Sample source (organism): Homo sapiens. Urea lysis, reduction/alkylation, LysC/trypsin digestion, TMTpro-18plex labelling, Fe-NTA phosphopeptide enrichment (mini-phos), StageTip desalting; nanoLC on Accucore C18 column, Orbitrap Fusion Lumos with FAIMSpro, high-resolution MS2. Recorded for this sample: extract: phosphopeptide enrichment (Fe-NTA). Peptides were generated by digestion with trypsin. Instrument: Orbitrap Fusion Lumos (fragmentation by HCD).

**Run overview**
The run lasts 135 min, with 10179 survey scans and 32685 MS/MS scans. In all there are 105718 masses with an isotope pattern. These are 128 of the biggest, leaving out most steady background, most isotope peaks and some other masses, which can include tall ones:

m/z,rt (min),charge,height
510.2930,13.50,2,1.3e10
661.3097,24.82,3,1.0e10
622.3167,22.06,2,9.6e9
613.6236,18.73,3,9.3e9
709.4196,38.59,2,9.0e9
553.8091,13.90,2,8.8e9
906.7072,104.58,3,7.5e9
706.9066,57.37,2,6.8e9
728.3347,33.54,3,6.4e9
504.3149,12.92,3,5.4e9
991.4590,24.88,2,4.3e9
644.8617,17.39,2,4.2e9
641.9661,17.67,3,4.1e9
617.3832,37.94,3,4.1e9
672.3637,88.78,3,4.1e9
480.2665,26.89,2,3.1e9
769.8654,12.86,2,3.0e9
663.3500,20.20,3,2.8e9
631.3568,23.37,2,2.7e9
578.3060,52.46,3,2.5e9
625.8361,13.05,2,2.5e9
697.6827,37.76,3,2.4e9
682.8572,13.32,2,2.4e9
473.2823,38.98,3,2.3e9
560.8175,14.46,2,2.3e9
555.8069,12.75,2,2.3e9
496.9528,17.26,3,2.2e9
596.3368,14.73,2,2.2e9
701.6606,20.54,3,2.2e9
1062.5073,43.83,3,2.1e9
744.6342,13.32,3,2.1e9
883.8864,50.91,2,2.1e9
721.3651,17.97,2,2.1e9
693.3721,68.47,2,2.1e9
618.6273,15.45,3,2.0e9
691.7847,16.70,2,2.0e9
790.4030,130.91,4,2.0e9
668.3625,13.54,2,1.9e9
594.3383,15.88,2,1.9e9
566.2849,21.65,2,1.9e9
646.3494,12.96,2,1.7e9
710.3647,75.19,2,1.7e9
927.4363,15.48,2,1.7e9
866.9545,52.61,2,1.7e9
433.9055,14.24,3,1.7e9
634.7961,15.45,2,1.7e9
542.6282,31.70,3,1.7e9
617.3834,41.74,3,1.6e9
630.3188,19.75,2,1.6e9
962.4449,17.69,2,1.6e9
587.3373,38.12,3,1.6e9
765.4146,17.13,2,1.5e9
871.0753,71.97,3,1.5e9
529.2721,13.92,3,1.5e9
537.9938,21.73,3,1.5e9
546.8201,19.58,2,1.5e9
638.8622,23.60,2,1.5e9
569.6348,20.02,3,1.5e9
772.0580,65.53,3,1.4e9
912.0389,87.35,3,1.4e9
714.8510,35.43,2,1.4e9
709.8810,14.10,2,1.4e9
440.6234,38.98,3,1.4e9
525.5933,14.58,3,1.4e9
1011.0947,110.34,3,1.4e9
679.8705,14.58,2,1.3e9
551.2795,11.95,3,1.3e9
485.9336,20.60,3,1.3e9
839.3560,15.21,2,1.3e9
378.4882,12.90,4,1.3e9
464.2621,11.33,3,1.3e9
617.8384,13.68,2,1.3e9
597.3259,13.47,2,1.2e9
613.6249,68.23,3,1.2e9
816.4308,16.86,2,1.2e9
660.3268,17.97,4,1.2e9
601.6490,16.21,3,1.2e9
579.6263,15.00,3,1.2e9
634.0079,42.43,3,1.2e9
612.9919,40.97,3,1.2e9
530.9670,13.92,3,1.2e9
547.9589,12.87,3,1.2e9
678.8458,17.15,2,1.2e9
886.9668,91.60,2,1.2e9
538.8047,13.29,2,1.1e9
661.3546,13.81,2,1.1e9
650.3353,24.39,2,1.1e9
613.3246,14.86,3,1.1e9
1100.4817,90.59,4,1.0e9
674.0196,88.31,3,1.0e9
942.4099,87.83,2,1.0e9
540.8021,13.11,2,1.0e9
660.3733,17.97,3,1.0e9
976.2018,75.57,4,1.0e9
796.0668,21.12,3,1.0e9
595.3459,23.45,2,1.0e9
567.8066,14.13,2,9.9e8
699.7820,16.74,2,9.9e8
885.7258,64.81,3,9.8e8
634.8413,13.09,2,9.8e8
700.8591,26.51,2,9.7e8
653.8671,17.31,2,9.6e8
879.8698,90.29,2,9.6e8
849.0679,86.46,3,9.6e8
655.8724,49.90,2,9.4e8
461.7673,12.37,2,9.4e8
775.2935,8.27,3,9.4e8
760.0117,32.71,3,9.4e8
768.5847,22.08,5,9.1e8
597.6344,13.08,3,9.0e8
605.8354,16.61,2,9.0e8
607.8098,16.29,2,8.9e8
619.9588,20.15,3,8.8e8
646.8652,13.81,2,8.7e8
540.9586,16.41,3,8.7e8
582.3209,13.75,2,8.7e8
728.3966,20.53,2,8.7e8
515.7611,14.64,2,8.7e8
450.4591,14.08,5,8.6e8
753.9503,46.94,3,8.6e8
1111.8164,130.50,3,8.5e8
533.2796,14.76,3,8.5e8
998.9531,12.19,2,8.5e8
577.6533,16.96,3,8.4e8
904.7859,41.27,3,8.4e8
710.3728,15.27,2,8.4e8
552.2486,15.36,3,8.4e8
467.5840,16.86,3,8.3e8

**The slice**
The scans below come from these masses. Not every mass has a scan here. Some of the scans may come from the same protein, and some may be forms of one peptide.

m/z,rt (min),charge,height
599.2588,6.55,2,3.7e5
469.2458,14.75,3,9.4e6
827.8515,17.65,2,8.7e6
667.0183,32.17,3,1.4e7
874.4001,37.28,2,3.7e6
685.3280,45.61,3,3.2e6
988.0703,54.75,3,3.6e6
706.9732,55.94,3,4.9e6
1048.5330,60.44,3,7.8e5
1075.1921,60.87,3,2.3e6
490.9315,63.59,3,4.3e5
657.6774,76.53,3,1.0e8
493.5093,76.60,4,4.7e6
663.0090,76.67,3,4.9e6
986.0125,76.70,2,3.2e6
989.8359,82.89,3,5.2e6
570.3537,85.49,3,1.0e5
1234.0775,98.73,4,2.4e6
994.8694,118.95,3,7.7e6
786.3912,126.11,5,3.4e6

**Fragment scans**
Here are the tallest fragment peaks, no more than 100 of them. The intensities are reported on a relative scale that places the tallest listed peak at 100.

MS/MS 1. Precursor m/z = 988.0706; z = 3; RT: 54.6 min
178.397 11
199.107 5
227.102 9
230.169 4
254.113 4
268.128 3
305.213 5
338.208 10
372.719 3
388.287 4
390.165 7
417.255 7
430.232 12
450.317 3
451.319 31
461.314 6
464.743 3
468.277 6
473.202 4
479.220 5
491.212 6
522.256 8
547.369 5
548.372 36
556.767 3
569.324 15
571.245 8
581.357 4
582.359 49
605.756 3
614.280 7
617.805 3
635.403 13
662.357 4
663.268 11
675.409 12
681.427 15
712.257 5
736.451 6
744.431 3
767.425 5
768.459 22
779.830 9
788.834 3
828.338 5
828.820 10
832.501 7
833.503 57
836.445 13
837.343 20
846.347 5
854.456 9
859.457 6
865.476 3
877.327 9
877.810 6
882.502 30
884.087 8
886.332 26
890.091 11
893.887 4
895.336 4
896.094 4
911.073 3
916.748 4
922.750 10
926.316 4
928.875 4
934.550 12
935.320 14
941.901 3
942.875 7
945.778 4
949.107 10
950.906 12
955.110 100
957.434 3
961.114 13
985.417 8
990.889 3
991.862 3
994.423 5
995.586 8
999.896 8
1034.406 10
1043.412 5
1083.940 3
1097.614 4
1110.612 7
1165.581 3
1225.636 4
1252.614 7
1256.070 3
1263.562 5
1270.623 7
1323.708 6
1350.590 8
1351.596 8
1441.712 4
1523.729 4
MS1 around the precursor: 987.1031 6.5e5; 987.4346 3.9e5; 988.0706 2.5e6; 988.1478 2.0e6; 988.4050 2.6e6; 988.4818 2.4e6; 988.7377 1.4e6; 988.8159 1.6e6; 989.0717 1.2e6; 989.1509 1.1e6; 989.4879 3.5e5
Explained peaks: intact tag 305.213 | b3 2+ 338.208 | b4-H3PO4 2+ 372.719 | b5-H3PO4 2+ 430.232 | y1 451.319 | b1 461.314 | b5 2+ 479.220 | b7-H3PO4 2+ 571.245 | y2 582.359 | b3 675.409 | y3 681.427 | b9-H3PO4 2+ 712.257 | b4-H3PO4 744.431 | y4 768.459 | b5-H3PO4 859.457 | y5-NH3 865.476 | b12-H3PO4 2+ 877.810 | y5 882.502 | b13-H3PO4 2+ 935.320 | b5 957.434 | b14-H3PO4 2+ 991.862 | y6 995.586 | y7 1110.612 | y8 1225.636 | y10 1441.712
Candidate sequences:
#1 (+304.21)-RVDS(+79.97)DS(+79.97)DS(+79.97)DSEDDINSVMK(+304.21) 98%

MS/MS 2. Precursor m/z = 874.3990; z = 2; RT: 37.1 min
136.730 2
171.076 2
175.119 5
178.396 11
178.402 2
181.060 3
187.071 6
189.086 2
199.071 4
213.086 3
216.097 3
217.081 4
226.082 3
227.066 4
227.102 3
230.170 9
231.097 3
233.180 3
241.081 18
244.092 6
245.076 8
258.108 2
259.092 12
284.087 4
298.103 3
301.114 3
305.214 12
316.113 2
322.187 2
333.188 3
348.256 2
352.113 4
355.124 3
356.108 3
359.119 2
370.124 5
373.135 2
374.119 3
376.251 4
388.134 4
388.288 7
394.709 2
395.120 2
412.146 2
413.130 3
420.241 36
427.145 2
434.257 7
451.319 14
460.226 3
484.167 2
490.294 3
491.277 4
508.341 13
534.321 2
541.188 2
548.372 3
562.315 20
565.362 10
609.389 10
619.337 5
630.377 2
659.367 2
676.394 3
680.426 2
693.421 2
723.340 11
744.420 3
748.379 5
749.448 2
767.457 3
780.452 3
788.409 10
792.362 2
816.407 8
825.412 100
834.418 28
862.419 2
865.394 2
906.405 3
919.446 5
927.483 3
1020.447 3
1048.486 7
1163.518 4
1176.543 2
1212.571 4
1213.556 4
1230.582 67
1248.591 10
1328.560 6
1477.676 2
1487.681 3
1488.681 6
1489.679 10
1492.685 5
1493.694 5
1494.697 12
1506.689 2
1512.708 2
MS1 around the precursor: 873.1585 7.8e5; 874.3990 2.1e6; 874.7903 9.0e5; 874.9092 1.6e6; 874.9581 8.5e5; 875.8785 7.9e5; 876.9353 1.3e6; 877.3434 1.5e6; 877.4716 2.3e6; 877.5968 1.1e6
Explained peaks: y1 175.119 | intact tag 305.214 | y3 333.188 | b1 420.241 | b3 630.377 | y7 723.340 | b4 744.420 | y8-H3PO4 792.362 | parent-H3PO4 2+ 825.412 | parent-H2O 2+ 865.394 | y9-H3PO4 906.405 | b6-H3PO4 927.483 | y10-H3PO4 1020.447 | y12-H3PO4 1230.582 | y12 1328.560
Candidate sequences:
#1 (+304.21)-DPLNNS(+79.97)GGFESAR 98%

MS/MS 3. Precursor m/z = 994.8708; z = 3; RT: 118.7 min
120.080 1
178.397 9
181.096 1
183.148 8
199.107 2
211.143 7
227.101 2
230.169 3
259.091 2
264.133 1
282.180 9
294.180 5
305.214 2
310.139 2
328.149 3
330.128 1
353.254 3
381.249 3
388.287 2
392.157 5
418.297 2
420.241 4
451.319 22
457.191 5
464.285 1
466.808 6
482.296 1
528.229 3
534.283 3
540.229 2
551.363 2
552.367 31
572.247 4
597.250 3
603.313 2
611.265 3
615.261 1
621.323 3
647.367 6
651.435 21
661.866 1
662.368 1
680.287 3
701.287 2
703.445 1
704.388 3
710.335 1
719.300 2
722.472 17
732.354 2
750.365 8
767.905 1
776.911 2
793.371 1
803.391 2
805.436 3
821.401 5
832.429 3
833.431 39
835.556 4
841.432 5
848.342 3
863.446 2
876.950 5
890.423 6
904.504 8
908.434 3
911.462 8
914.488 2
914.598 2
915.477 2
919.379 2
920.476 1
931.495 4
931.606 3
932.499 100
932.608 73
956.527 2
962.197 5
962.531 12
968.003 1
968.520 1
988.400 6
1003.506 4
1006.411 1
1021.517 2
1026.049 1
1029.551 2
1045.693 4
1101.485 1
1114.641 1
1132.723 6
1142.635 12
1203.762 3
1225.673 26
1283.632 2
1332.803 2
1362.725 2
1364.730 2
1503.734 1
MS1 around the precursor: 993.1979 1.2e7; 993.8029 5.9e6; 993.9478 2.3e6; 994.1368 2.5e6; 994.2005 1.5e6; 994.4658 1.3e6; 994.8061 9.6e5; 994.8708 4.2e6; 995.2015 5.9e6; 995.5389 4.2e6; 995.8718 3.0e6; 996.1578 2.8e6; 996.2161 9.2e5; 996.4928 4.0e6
Explained peaks: int PT-H2O 181.096 | int PL-CO 183.148 | int PT 199.107 | int PL 211.143 | int EE 259.091 | int PLA 282.180 | intact tag 305.214 | int PTE-H2O 310.139 | int PTE 328.149 | int EEA 330.128 | int PLAV 381.249 | int PLT(+79.97) 392.157 | b1 420.241 | y1 451.319 | int PTEE 457.191 | y6 2+ 466.808 | int PLAVT 482.296 | int PTEEA 528.229 | b2 534.283 | y2 552.367 | int PTEEAS 615.261 | b3 647.367 | y3 651.435 | b4 704.388 | int PLT(+79.97)PTE 719.300 | y4 722.472 | a5 805.436 | b5 833.431 | y5 835.556 | a6 904.504 | b6-H2O 914.488 | y6-H2O 914.598 | b6-NH3 915.477 | b6 932.499 | y6 932.608 | y15-H2O 2+ 968.520 | y16 2+ 1026.049 | b7 1029.551 | y7 1045.693 | a8 1114.641 | y8 1132.723 | b8 1142.635 | y9 1203.762 | b9-H3PO4 1225.673 | y10 1332.803 | b11-H2O 1503.734
Candidate sequences:
#1 (+304.21)-DNLGEVPLT(+79.97)PTEEASLPLAVTK(+304.21) 98%

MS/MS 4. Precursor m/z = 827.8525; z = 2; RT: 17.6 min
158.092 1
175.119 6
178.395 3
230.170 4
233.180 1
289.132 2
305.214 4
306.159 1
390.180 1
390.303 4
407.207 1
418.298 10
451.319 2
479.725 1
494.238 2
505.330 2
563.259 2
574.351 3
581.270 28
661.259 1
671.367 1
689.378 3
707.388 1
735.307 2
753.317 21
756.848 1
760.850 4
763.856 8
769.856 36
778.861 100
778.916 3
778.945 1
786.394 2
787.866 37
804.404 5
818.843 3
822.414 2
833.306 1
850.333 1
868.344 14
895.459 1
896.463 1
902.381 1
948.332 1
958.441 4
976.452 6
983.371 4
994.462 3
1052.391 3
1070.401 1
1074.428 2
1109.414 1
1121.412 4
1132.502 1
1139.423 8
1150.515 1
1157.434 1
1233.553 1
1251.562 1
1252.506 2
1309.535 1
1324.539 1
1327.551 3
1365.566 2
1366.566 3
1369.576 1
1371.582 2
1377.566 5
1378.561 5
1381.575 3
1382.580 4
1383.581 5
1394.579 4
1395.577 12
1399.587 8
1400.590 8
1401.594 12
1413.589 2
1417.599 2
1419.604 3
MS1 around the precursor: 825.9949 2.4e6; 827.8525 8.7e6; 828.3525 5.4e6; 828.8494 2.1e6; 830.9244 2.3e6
Explained peaks: y1-NH3 158.092 | y1 175.119 | y2-NH3 289.132 | intact tag 305.214 | y2 306.159 | y3-NH3 390.180 | a1 390.303 | y3 407.207 | b1 418.298 | y4 494.238 | b2 505.330 | y5-H2O 563.259 | b3-H3PO4 574.351 | y5 581.270 | b4-H3PO4 689.378 | y7-H2O 735.307 | y7 753.317 | parent-H3PO4 2+ 778.861 | b5-H3PO4 804.404 | parent-H2O 2+ 818.843 | y8-H2O 850.333 | y8 868.344 | b5 902.381 | b7-H3PO4 976.452 | y9 983.371 | y10-H3PO4 1052.391 | b7 1074.428 | y11-H3PO4 1139.423 | b9-H3PO4 1150.515 | b10-H3PO4 1251.562
Candidate sequences:
#1 (+304.21)-LSS(+79.97)DDGDSSTMR 85%
#2 (+304.21)-LS(+79.97)SDDGDSSTMR 10%
Same sequence; the site is what is uncertain.

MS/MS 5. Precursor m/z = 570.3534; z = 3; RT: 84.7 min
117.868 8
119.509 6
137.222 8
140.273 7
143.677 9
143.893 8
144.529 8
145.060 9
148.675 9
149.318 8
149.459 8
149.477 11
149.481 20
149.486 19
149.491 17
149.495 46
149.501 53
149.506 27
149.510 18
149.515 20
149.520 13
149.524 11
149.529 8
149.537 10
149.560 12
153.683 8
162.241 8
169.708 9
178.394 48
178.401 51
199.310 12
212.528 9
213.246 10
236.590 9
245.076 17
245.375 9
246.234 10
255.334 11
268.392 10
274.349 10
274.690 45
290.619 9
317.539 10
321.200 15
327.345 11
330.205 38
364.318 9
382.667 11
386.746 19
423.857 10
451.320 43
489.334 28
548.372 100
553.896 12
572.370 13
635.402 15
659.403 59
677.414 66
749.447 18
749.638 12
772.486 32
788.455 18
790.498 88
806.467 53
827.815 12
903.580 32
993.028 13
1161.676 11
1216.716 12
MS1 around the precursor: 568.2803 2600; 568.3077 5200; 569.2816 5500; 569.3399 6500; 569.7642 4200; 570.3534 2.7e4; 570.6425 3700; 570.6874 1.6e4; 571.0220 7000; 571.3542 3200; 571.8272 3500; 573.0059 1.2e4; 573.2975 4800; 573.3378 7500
Explained peaks: int GS 145.060 | y2 2+ 274.690 | y1 451.320 | b2 489.334 | y2 548.372 | b3-H2O 572.370 | y3 635.402 | b4-H2O 659.403 | b4 677.414 | y5 749.447 | b5-H2O 772.486 | y6-H2O 788.455 | b5 790.498 | y6 806.467 | b6 903.580 | b10 1161.676
Candidate sequences:
#1 (+304.21)-AITSLLGGGSPK(+304.21) 99%

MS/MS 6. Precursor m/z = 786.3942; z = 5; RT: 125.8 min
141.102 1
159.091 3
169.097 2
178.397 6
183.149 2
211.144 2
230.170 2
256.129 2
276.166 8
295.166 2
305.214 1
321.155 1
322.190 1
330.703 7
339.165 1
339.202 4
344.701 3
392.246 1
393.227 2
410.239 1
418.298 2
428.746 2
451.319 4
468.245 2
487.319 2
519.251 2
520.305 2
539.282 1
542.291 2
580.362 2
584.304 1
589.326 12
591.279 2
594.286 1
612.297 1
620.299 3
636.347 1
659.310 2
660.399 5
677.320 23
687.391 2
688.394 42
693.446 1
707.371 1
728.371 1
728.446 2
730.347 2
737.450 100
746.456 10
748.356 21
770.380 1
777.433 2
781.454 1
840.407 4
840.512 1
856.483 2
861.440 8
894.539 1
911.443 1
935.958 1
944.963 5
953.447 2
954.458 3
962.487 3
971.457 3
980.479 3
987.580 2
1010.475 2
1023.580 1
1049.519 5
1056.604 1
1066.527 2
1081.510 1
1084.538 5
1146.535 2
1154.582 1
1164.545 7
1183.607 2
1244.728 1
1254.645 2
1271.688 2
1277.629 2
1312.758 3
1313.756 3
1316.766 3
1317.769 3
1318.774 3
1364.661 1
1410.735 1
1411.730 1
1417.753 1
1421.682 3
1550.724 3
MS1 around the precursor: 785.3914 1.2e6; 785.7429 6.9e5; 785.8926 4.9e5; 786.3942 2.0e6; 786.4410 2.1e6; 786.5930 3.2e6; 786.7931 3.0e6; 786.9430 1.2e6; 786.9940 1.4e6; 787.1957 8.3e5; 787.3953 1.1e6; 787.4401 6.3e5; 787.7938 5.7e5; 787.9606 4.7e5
Explained peaks: int PA-CO 141.102 | W immonium 159.091 | int PA 169.097 | int PL-CO 183.149 | int PL 211.144 | int PAS 256.129 | y2 276.166 | intact tag 305.214 | y6 2+ 339.165 | int PLQ 339.202 | b1 392.246 | int APLQ 410.239 | int PLQE 468.245 | y4 519.251 | b2 520.305 | b3-H3PO4 589.326 | int PLQEGS 612.297 | y5 620.299 | a3 659.310 | y6 677.320 | b4-H3PO4 688.394 | y7-H2O 730.347 | y7 748.356 | b6-H3PO4 856.483 | y8 861.440 | y18-H2O 2+ 935.958 | y18 2+ 944.963 | b6 954.458 | y9 962.487 | y19 2+ 980.479 | y10 1049.519 | y11-H2O 1146.535 | y11 1164.545 | b11-H3PO4 1271.688 | y12 1277.629 | y13 1364.661 | y14 1421.682 | y15 1550.724
Candidate sequences:
#1 (+304.21)-SQS(+79.97)VPASTGLGWGSGLVAPLQEGSIDSTLAGTQDTR 99%

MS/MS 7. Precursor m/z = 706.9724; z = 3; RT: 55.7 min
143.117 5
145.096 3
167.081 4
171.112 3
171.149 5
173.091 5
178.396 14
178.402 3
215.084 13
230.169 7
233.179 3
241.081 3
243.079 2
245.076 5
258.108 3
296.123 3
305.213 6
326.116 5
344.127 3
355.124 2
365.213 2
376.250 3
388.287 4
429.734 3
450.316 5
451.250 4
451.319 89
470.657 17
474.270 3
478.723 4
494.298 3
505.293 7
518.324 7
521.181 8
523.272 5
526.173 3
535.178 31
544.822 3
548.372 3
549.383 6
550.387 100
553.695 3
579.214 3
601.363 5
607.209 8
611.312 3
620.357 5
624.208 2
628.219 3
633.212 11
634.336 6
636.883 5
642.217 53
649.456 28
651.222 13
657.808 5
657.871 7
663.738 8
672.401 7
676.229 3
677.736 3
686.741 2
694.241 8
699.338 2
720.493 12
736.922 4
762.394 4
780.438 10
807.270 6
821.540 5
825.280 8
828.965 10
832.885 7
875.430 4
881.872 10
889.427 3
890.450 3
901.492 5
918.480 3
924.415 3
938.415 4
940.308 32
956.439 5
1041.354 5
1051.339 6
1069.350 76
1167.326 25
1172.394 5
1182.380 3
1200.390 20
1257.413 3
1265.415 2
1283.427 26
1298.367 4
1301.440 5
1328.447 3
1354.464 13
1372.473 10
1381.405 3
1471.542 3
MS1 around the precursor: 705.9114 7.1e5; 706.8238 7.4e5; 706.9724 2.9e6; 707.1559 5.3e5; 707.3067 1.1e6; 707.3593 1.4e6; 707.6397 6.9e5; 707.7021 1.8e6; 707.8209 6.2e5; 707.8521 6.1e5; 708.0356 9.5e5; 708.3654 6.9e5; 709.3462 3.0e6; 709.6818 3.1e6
Explained peaks: int AV-CO 143.117 | int TA-CO 145.096 | int AV 171.112 | int TA 173.091 | int DE 245.076 | intact tag 305.213 | b3-H3PO4 355.124 | y1 451.319 | b8-H3PO4 2+ 470.657 | b9-H3PO4 2+ 535.178 | y2 550.387 | b5-H3PO4 607.209 | y3 649.456 | b11-H3PO4 2+ 651.222 | b12-H3PO4 2+ 686.741 | b6-H3PO4 694.241 | y4 720.493 | y5 821.540 | b7-H3PO4 825.280 | y13-NH3 2+ 889.427 | b8-H3PO4 940.308 | b9-H3PO4 1069.350 | b9 1167.326 | b10-H3PO4 1200.390 | b10 1298.367 | b11-H3PO4 1301.440 | b12-H3PO4 1372.473 | b11-H2O 1381.405 | b13-H3PO4 1471.542
Candidate sequences:
#1 (+42.01)-S(+79.97)DQDHSMDEMTAVVK(+304.21) 70%
#2 (+42.01)-SDQDHS(+79.97)MDEMTAVVK(+304.21) 30%
Same sequence; the site is what is uncertain.

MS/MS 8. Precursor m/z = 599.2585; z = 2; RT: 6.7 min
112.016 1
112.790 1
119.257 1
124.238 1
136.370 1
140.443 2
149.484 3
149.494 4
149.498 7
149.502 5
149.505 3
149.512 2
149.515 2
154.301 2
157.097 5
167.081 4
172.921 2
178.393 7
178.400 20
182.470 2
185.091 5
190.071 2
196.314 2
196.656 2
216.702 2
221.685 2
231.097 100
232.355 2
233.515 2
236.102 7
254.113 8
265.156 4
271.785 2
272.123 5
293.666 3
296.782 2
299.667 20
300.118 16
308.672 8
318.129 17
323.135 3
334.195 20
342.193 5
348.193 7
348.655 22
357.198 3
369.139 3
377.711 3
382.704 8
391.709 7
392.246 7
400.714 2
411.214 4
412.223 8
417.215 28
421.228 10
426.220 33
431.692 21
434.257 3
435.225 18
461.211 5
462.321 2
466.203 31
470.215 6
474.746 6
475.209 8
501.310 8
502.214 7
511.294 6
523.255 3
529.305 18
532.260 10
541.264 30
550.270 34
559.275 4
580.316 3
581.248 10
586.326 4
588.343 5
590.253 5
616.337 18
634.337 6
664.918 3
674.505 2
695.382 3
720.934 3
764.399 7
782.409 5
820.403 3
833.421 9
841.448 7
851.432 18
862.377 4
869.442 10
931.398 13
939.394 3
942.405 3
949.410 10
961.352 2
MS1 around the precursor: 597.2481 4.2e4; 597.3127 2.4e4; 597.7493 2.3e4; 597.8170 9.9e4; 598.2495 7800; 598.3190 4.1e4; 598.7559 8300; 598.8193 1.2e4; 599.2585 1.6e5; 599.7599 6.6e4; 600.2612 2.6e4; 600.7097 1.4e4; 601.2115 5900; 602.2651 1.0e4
Explained peaks: no assignments
Candidate sequences: unidentified

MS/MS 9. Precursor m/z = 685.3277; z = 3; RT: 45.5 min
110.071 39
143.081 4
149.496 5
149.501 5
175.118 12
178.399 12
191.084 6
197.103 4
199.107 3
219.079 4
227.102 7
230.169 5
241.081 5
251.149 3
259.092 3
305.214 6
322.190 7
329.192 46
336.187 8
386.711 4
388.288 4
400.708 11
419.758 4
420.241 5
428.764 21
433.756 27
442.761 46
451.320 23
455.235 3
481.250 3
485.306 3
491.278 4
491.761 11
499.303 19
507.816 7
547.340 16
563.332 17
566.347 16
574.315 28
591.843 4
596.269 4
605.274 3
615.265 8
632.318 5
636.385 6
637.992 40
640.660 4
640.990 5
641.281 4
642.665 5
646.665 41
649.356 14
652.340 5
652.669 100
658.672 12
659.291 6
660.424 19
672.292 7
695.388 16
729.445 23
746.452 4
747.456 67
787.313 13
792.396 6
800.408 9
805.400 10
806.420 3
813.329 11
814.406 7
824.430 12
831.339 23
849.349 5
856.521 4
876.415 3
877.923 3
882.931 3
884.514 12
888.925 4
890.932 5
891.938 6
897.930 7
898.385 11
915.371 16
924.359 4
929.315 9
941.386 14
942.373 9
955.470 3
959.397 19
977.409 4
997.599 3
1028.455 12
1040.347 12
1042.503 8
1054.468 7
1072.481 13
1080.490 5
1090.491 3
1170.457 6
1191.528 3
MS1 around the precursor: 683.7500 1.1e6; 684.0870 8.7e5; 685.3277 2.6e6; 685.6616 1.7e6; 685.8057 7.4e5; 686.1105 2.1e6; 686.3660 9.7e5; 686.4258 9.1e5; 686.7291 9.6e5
Explained peaks: H immonium 110.071 | y1 175.118 | int HL 251.149 | intact tag 305.214 | y3 329.192 | b5-H2O 2+ 433.756 | b5 2+ 442.761 | b6 2+ 499.303 | b2 547.340 | b7 2+ 563.332 | b8 2+ 591.843 | y11-H3PO4 2+ 605.274 | b9 2+ 649.356 | parent-H3PO4 3+ 652.669 | y6-H3PO4 659.291 | b3 660.424 | b4-H2O 729.445 | b4 747.456 | b12-H3PO4 2+ 814.406 | y8-H3PO4 831.339 | a5 856.521 | b5 884.514 | y8 929.315 | y9-H3PO4 959.397 | b6 997.599 | y9-NH3 1040.347 | y10-H3PO4 1072.481 | y10 1170.457
Candidate sequences:
#1 (+304.21)-EILSHLQGDC(+57.02)TS(+79.97)PGR 90%
#2 (+304.21)-EILSHLQGDC(+57.02)T(+79.97)SPGR 5%
Same sequence; the site is what is uncertain.

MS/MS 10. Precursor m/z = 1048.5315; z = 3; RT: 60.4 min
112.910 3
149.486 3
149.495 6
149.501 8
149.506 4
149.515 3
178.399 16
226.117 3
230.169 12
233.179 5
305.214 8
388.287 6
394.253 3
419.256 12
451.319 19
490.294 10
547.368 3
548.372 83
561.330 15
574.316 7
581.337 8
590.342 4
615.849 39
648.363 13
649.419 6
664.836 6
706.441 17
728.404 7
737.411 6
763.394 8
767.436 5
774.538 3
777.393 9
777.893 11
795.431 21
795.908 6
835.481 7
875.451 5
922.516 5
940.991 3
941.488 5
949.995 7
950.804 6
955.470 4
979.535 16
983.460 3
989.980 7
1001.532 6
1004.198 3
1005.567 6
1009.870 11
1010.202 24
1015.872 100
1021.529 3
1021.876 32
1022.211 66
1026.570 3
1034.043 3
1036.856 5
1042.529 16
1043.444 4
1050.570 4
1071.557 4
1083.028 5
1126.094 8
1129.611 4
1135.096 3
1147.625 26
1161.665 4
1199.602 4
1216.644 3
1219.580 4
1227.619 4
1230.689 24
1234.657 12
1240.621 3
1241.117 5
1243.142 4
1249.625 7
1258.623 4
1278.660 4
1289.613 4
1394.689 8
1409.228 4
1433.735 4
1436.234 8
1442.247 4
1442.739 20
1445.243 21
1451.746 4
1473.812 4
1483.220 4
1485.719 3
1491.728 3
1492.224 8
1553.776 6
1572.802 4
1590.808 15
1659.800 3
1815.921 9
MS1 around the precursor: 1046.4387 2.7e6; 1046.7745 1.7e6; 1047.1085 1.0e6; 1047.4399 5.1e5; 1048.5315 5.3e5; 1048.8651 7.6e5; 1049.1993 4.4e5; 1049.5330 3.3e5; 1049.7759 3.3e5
Explained peaks: int PQ 226.117 | intact tag 305.214 | b1 419.256 | y1 451.319 | b2 490.294 | y2 548.372 | b3 561.330 | y9 2+ 574.316 | b8 2+ 581.337 | b9-H3PO4 2+ 615.849 | b4 648.363 | y3 649.419 | b9 2+ 664.836 | y4 706.441 | b11-H3PO4 2+ 728.404 | a5 767.436 | b11 2+ 777.393 | b11 2+ isotope 777.893 | b5 795.431 | y13 2+ 795.908 | y5 835.481 | b13 2+ 875.451 | y6 922.516 | b15-H3PO4 2+ 949.995 | b14 2+ 955.470 | y7 979.535 | b15-H2O 2+ 989.980 | b7 1005.567 | parent-H3PO4 3+ 1015.872 | b17-H3PO4 2+ 1034.043 | parent-H2O 3+ 1042.529 | y8 1050.570 | b17 2+ 1083.028 | y19-H3PO4 2+ 1126.094 | y9-H2O 1129.611 | y9 1147.625 | b8 1161.665 | y10-H2O 1216.644 | b20 2+ 1219.580 | b9-H3PO4 1230.689 | y10 1234.657 | y21-H3PO4 2+ 1243.142 | b22-H3PO4 2+ 1249.625 | y22-H3PO4 2+ 1278.660 | b22-H2O 2+ 1289.613 | y11 1394.689 | b11 1553.776 | y13-H2O 1572.802 | y13 1590.808 | y15 1815.921
Candidate sequences:
#1 (+304.21)-NAASFPLRS(+79.97)PQPVC(+57.02)SPAGSEGTPK(+304.21) 99%

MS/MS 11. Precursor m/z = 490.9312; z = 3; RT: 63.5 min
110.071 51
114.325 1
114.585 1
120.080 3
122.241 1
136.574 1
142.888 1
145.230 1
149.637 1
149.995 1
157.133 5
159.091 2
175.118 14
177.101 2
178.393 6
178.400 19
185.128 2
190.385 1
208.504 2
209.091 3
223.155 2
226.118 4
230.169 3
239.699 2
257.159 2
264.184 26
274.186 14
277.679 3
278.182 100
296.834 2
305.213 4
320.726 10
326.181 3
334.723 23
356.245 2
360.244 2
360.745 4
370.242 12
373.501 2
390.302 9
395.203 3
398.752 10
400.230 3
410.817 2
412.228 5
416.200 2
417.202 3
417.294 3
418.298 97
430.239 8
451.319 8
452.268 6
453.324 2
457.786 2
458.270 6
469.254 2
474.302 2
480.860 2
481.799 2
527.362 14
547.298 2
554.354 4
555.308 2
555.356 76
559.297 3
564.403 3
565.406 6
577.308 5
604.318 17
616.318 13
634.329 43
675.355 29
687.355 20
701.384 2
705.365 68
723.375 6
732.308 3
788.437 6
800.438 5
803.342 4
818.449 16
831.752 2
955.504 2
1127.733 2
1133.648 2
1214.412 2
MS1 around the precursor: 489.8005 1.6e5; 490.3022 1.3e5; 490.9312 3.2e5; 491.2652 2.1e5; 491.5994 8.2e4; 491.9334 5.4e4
Explained peaks: H immonium 110.071 | F immonium 120.080 | int LA-CO 157.133 | y1 175.118 | int LA 185.128 | y2-NH3 257.159 | y2 274.186 | b2 2+ 278.182 | intact tag 305.213 | b3 2+ 334.723 | b4 2+ 370.242 | a1 390.302 | b5 2+ 398.752 | b1 418.298 | y4-H3PO4 430.239 | parent-H3PO4 3+ 458.270 | a2 527.362 | b2 555.356 | y5-H3PO4 577.308 | y6-H3PO4 634.329 | y7-H3PO4 705.365 | y6 732.308 | y7 803.342 | y8-H3PO4 818.449 | y9-H3PO4 955.504
Candidate sequences:
#1 (+304.21)-LHLAGFSS(+79.97)VR 75%
#2 (+304.21)-LHLAGFS(+79.97)SVR 25%
Same sequence; the site is what is uncertain.

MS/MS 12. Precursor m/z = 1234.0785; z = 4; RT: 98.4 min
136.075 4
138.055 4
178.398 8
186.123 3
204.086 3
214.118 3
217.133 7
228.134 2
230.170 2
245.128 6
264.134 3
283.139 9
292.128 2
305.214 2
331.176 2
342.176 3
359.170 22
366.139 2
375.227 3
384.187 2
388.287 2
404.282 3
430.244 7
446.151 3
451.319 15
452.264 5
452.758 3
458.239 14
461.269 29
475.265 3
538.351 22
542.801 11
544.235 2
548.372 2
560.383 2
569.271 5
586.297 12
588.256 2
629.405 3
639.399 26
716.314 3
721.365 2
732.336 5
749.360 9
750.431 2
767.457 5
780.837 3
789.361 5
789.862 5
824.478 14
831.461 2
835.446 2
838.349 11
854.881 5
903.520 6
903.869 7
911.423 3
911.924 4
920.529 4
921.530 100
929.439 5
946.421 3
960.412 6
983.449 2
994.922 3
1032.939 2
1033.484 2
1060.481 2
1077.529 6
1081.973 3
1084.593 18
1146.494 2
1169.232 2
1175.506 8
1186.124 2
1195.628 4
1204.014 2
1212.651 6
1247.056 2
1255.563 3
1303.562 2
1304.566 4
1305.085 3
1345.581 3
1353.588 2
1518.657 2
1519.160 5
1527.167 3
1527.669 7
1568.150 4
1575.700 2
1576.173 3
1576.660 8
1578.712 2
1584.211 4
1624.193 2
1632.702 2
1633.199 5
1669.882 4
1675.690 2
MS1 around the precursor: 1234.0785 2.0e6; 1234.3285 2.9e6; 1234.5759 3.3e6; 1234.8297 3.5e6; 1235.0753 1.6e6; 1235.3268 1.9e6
Explained peaks: Y immonium 136.075 | int NV-CO 186.123 | int NV 214.118 | int PF-CO 217.133 | int VQ 228.134 | int PF 245.128 | int QY-CO 264.134 | int PGQ 283.139 | int QY 292.128 | intact tag 305.214 | int NVQ 342.176 | int PFN 359.170 | y4-H2O 2+ 375.227 | int PGQT 384.187 | b1 404.282 | int SEND 446.151 | y1 451.319 | y6-H2O 2+ 452.264 | y6-NH3 2+ 452.758 | int PFNV 458.239 | y6 2+ 461.269 | y2 538.351 | y7 2+ 542.801 | b2 560.383 | int PFNVQ 586.297 | b7 2+ 588.256 | b3-H3PO4 629.405 | y3 639.399 | b9 2+ 716.314 | int PFNVQY 749.360 | y4-NH3 750.431 | y4 767.457 | b10 2+ 780.837 | b11-H3PO4 2+ 789.361 | b11-H3PO4 2+ isotope 789.862 | y5 824.478 | b5-H3PO4 831.461 | y12 2+ 835.446 | b11 2+ 838.349 | b12-H3PO4 2+ 854.881 | y6-H2O 903.520 | b12 2+ 903.869 | b5-H2O 911.423 | y6 921.530 | b5 929.439 | b13 2+ 960.412 | b15-H3PO4 2+ 983.449 | b14-H2O 2+ 994.922 | b6 1060.481 | b7-H3PO4 1077.529 | b16 2+ 1081.973 | y7 1084.593 | b17 2+ 1146.494 | b7 1175.506 | y8-NH3 1195.628 | y8 1212.651 | b8 1303.562 | b21 2+ 1353.588 | b24 2+ 1518.657 | b24 2+ isotope 1519.160 | b25-H3PO4 2+ 1527.167 | b25-H3PO4 2+ isotope 1527.669 | b26-NH3 2+ 1624.193 | b26 2+ 1632.702 | b26 2+ isotope 1633.199 | y12 1669.882 | b11 1675.690
Candidate sequences:
#1 (+304.21)-VRS(+79.97)SDMDQQEDMISGVENSNVSENDIPFNVQYPGQTSK(+304.21) 70%
#2 (+304.21)-VRSS(+79.97)DMDQQEDMISGVENSNVSENDIPFNVQYPGQTSK(+304.21) 30%
Same sequence; the site is what is uncertain.

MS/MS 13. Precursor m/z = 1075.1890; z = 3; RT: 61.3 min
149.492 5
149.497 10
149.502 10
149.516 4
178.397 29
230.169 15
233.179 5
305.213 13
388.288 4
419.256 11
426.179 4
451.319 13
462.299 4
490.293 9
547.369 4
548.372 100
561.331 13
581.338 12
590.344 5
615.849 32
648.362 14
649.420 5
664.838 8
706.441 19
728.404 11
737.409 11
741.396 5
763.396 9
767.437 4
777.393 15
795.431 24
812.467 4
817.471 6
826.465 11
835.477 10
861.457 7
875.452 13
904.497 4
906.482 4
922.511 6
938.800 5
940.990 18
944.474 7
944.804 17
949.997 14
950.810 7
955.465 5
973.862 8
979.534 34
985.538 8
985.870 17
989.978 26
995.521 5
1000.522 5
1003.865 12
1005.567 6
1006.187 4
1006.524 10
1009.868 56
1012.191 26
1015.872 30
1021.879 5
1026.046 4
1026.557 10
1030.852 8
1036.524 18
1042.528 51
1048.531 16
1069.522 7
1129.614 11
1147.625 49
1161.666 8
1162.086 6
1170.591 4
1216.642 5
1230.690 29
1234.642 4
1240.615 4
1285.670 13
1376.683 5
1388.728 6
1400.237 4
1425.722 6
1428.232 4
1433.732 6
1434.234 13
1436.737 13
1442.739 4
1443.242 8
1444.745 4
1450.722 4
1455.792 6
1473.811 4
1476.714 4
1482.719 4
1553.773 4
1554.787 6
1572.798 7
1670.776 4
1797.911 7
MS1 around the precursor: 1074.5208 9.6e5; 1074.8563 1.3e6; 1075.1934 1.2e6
Compared with scan 10, the neutral mass is about 79.97 Da heavier. Shared peaks include scan 10's y1, y2, y3, y4, y5, y6, y7 and y9. Moved by the same mass: that scan's y13 to 1670.776.
Explained peaks: intact tag 305.213 | b1 419.256 | y1 451.319 | a2 462.299 | b2 490.293 | y2 548.372 | b3 561.331 | b8 2+ 581.338 | b9-H3PO4 2+ 615.849 | b4 648.362 | y3 649.420 | b9 2+ 664.838 | y4 706.441 | b11-H3PO4 2+ 728.404 | a5 767.437 | b11 2+ 777.393 | b5 795.431 | y5-H2O 817.471 | b13-H3PO4 2+ 826.465 | y5 835.477 | b13 2+ 875.452 | y6-H2O 904.497 | b14-H3PO4 2+ 906.482 | y6 922.511 | b14 2+ 955.465 | y7 979.534 | b15-H3PO4 2+ 989.978 | b7 1005.567 | parent-H3PO4 3+ 1042.528 | y9-H2O 1129.614 | y9 1147.625 | b8 1161.666 | y10-H3PO4 1216.642 | b9-H3PO4 1230.690 | y11-H3PO4 1376.683 | b10 1425.722 | b11-H3PO4 1455.792 | b11 1553.773 | b11 isotope 1554.787 | y13-H3PO4 1572.798 | y13 1670.776 | y15-H3PO4 1797.911
Candidate sequences:
#1 (+304.21)-NAASFPLRS(+79.97)PQPVC(+57.02)S(+79.97)PAGSEGTPK(+304.21) 99%

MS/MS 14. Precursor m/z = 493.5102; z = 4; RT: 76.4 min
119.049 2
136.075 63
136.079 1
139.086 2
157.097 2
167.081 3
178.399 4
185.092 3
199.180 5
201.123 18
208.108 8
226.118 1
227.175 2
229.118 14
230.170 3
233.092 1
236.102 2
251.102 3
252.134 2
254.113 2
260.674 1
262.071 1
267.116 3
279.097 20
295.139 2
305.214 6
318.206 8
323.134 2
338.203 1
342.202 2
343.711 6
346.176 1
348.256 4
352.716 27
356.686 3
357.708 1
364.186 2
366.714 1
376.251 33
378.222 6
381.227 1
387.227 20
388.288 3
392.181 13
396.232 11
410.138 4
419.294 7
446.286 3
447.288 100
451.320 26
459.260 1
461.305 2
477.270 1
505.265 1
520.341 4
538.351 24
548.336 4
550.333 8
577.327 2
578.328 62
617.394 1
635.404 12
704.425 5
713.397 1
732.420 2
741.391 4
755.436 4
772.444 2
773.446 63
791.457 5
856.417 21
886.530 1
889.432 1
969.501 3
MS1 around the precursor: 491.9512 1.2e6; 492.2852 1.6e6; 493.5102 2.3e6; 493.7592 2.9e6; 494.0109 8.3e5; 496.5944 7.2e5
Explained peaks: Y immonium 136.075 | int PS-CO 157.097 | int PS-H2O 167.081 | int PS 185.092 | int II-CO 199.180 | int IS 201.123 | int II 227.175 | int DI 229.118 | int YD-CO 251.102 | y2-H2O 2+ 260.674 | int YD 279.097 | intact tag 305.214 | y3 2+ 318.206 | int DII 342.202 | a1 348.256 | y4-H3PO4 2+ 352.716 | b1 376.251 | int YDI 392.181 | y5-H3PO4 2+ 396.232 | int MYD 410.138 | a2 419.294 | b2 447.288 | y1 451.320 | int YDII 505.265 | y2-H2O 520.341 | y2 538.351 | a3 550.333 | b3 578.328 | y3-H2O 617.394 | y3 635.404 | y4-H3PO4 704.425 | a4 713.397 | b4 741.391 | y5-H3PO4 791.457 | b5 856.417 | y5 889.432 | b6 969.501
Candidate sequences:
#1 (+304.21)-AAMYDIISS(+79.97)PSK(+304.21) 98%

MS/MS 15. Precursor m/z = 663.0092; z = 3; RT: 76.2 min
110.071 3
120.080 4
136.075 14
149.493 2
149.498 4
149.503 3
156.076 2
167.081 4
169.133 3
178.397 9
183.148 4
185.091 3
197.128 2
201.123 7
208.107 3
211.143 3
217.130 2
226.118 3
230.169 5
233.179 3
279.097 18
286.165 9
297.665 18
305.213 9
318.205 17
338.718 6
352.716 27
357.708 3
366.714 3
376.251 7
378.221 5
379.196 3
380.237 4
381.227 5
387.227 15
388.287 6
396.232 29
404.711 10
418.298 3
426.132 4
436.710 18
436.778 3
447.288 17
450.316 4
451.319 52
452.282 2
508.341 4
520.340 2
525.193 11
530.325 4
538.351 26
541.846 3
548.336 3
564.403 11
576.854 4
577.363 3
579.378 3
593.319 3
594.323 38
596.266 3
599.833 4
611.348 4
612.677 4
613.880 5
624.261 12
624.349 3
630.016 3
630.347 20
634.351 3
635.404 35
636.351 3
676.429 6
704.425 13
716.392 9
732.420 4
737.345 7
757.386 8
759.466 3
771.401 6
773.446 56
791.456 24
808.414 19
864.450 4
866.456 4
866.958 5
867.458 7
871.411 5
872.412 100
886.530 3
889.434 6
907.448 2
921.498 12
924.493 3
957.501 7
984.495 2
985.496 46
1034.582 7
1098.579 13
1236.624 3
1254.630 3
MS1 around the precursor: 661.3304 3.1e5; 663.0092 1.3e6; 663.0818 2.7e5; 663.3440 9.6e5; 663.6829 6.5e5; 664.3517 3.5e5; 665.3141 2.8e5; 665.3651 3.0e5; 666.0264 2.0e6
Against scan 14, the neutral mass is about 15.99 Da heavier. Shared peaks include scan 14's b1, b2, y1, y2, y3, y3 2+ and y5. Moved by the same mass: that scan's b3 to 594.323, b4 to 757.386, b5 to 872.412, b6 to 985.496.
Explained peaks: Y immonium 136.075 | int PS-H2O 167.081 | int PS 185.091 | int IS 201.123 | int YD 279.097 | intact tag 305.213 | y3 2+ 318.205 | y4-H3PO4 2+ 352.716 | b1 376.251 | y5-H3PO4 2+ 396.232 | int M(+15.99)YD 426.132 | y5-NH3 2+ 436.710 | b2 447.288 | y1 451.319 | y2-H2O 520.340 | b3-CH4SO 530.325 | y2 538.351 | b3 594.323 | parent-H3PO4 3+ 630.347 | y3 635.404 | y4-H3PO4 704.425 | b4 757.386 | y5-H3PO4 791.456 | b5-CH4SO 808.414 | b5 872.412 | y5 889.434 | b6-CH4SO 921.498 | a6 957.501 | b6 985.496 | b7-CH4SO 1034.582 | b7 1098.579 | b9-H3PO4 1254.630
Candidate sequences:
#1 (+304.21)-AAM(+15.99)YDIISS(+79.97)PSK(+304.21) 99%

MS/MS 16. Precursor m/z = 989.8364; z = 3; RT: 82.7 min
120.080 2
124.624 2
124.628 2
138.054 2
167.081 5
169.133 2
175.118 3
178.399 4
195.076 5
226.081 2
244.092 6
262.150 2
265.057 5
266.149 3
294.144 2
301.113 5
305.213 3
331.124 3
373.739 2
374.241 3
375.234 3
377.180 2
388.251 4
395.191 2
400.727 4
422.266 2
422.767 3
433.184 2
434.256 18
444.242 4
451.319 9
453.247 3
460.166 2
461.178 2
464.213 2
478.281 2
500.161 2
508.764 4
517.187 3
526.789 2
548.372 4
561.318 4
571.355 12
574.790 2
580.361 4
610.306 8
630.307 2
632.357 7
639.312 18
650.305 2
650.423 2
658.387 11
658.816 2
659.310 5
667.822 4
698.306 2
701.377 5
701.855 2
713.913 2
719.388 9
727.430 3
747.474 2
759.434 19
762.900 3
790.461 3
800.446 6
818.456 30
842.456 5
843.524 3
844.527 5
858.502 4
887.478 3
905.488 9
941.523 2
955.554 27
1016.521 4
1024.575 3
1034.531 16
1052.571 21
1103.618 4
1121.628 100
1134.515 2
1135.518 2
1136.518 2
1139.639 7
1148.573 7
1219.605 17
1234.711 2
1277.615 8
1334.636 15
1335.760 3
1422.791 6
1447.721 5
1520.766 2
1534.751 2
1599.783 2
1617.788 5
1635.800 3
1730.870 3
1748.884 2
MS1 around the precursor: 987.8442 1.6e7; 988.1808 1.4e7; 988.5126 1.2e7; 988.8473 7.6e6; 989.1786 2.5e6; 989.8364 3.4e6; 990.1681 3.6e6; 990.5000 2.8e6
Explained peaks: y1 175.118 | int EN-H2O 226.081 | int EN 244.092 | y2 262.150 | int PS(+79.97) 265.057 | int NEG 301.113 | intact tag 305.213 | int SEN 331.124 | y3 375.234 | b1 434.256 | int SENE 460.166 | int PS(+79.97)PV 461.178 | y9 2+ 478.281 | y11-H3PO4 2+ 561.318 | y5 571.355 | y11 2+ 610.306 | b3 632.357 | y6 658.387 | b4-H2O 701.377 | b4 719.388 | y7 759.434 | a5 790.461 | b5-H2O 800.446 | b5 818.456 | y8 858.502 | b6-H2O 887.478 | b6 905.488 | y9 955.554 | b7-H2O 1016.521 | y10-H3PO4 1024.575 | b7 1034.531 | y11-H3PO4 1121.628 | b8 1148.573 | y11 1219.605 | y12-H3PO4 1234.711 | b9 1277.615 | b10 1334.636 | y13-H3PO4 1335.760 | y14-H3PO4 1422.791 | b11 1447.721 | y14 1520.766 | b12 1534.751 | b13-H2O 1617.788 | b13 1635.800 | b14-H2O 1730.870 | b14 1748.884
Candidate sequences:
#1 (+304.21)-EPTSVSENEGISTIPS(+79.97)PVTSPVLSR 99%

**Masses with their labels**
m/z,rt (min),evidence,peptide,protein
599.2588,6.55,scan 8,unassigned,-
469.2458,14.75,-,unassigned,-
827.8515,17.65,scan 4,(+304.21)-LSS(+79.97)DDGDSSTMR (site uncertain),NIPBL
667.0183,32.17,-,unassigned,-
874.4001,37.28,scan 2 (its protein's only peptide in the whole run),(+304.21)-DPLNNS(+79.97)GGFESAR,SESN2 (rests on one peptide)
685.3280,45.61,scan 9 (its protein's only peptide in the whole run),(+304.21)-EILSHLQGDC(+57.02)TS(+79.97)PGR (site uncertain),NEU3 (rests on one peptide)
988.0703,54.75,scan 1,(+304.21)-RVDS(+79.97)DS(+79.97)DS(+79.97)DSEDDINSVMK(+304.21),NIPBL
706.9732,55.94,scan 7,(+42.01)-S(+79.97)DQDHSMDEMTAVVK(+304.21) (site uncertain),SP1
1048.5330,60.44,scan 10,(+304.21)-NAASFPLRS(+79.97)PQPVC(+57.02)SPAGSEGTPK(+304.21),NIPBL
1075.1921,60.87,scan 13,(+304.21)-NAASFPLRS(+79.97)PQPVC(+57.02)S(+79.97)PAGSEGTPK(+304.21),NIPBL
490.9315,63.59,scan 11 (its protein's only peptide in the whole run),(+304.21)-LHLAGFSS(+79.97)VR (site uncertain),LY75 (rests on one peptide)
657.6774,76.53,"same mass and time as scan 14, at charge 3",(+304.21)-AAMYDIISS(+79.97)PSK(+304.21),NIPBL
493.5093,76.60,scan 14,(+304.21)-AAMYDIISS(+79.97)PSK(+304.21),NIPBL
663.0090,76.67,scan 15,(+304.21)-AAM(+15.99)YDIISS(+79.97)PSK(+304.21),NIPBL
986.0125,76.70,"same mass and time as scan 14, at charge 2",(+304.21)-AAMYDIISS(+79.97)PSK(+304.21),NIPBL
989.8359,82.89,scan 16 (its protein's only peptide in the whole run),(+304.21)-EPTSVSENEGISTIPS(+79.97)PVTSPVLSR,DDHD1 (rests on one peptide)
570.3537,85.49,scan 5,(+304.21)-AITSLLGGGSPK(+304.21),NIPBL
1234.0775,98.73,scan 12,(+304.21)-VRS(+79.97)SDMDQQEDMISGVENSNVSENDIPFNVQYPGQTSK(+304.21) (site uncertain),NIPBL
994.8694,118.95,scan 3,(+304.21)-DNLGEVPLT(+79.97)PTEEASLPLAVTK(+304.21),NBEAL2
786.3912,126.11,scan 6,(+304.21)-SQS(+79.97)VPASTGLGWGSGLVAPLQEGSIDSTLAGTQDTR,NBEAL2

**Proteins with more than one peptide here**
- Scans 1, 4, 5, 10, 12, 13, 14 and 15: 6 peptides of Nipped-B-like protein (NIPBL, Q6KC79). These scans cover residues 254-289, 342-353, 365-402, 2506-2524 and 2649-2660 of its 2804 residues.
- Scans 3 and 6: 2 peptides of Neurobeachin-like protein 2 (NBEAL2, Q6ZNJ1). These scans cover residues 757-792 and 1859-1880 of its 2754 residues.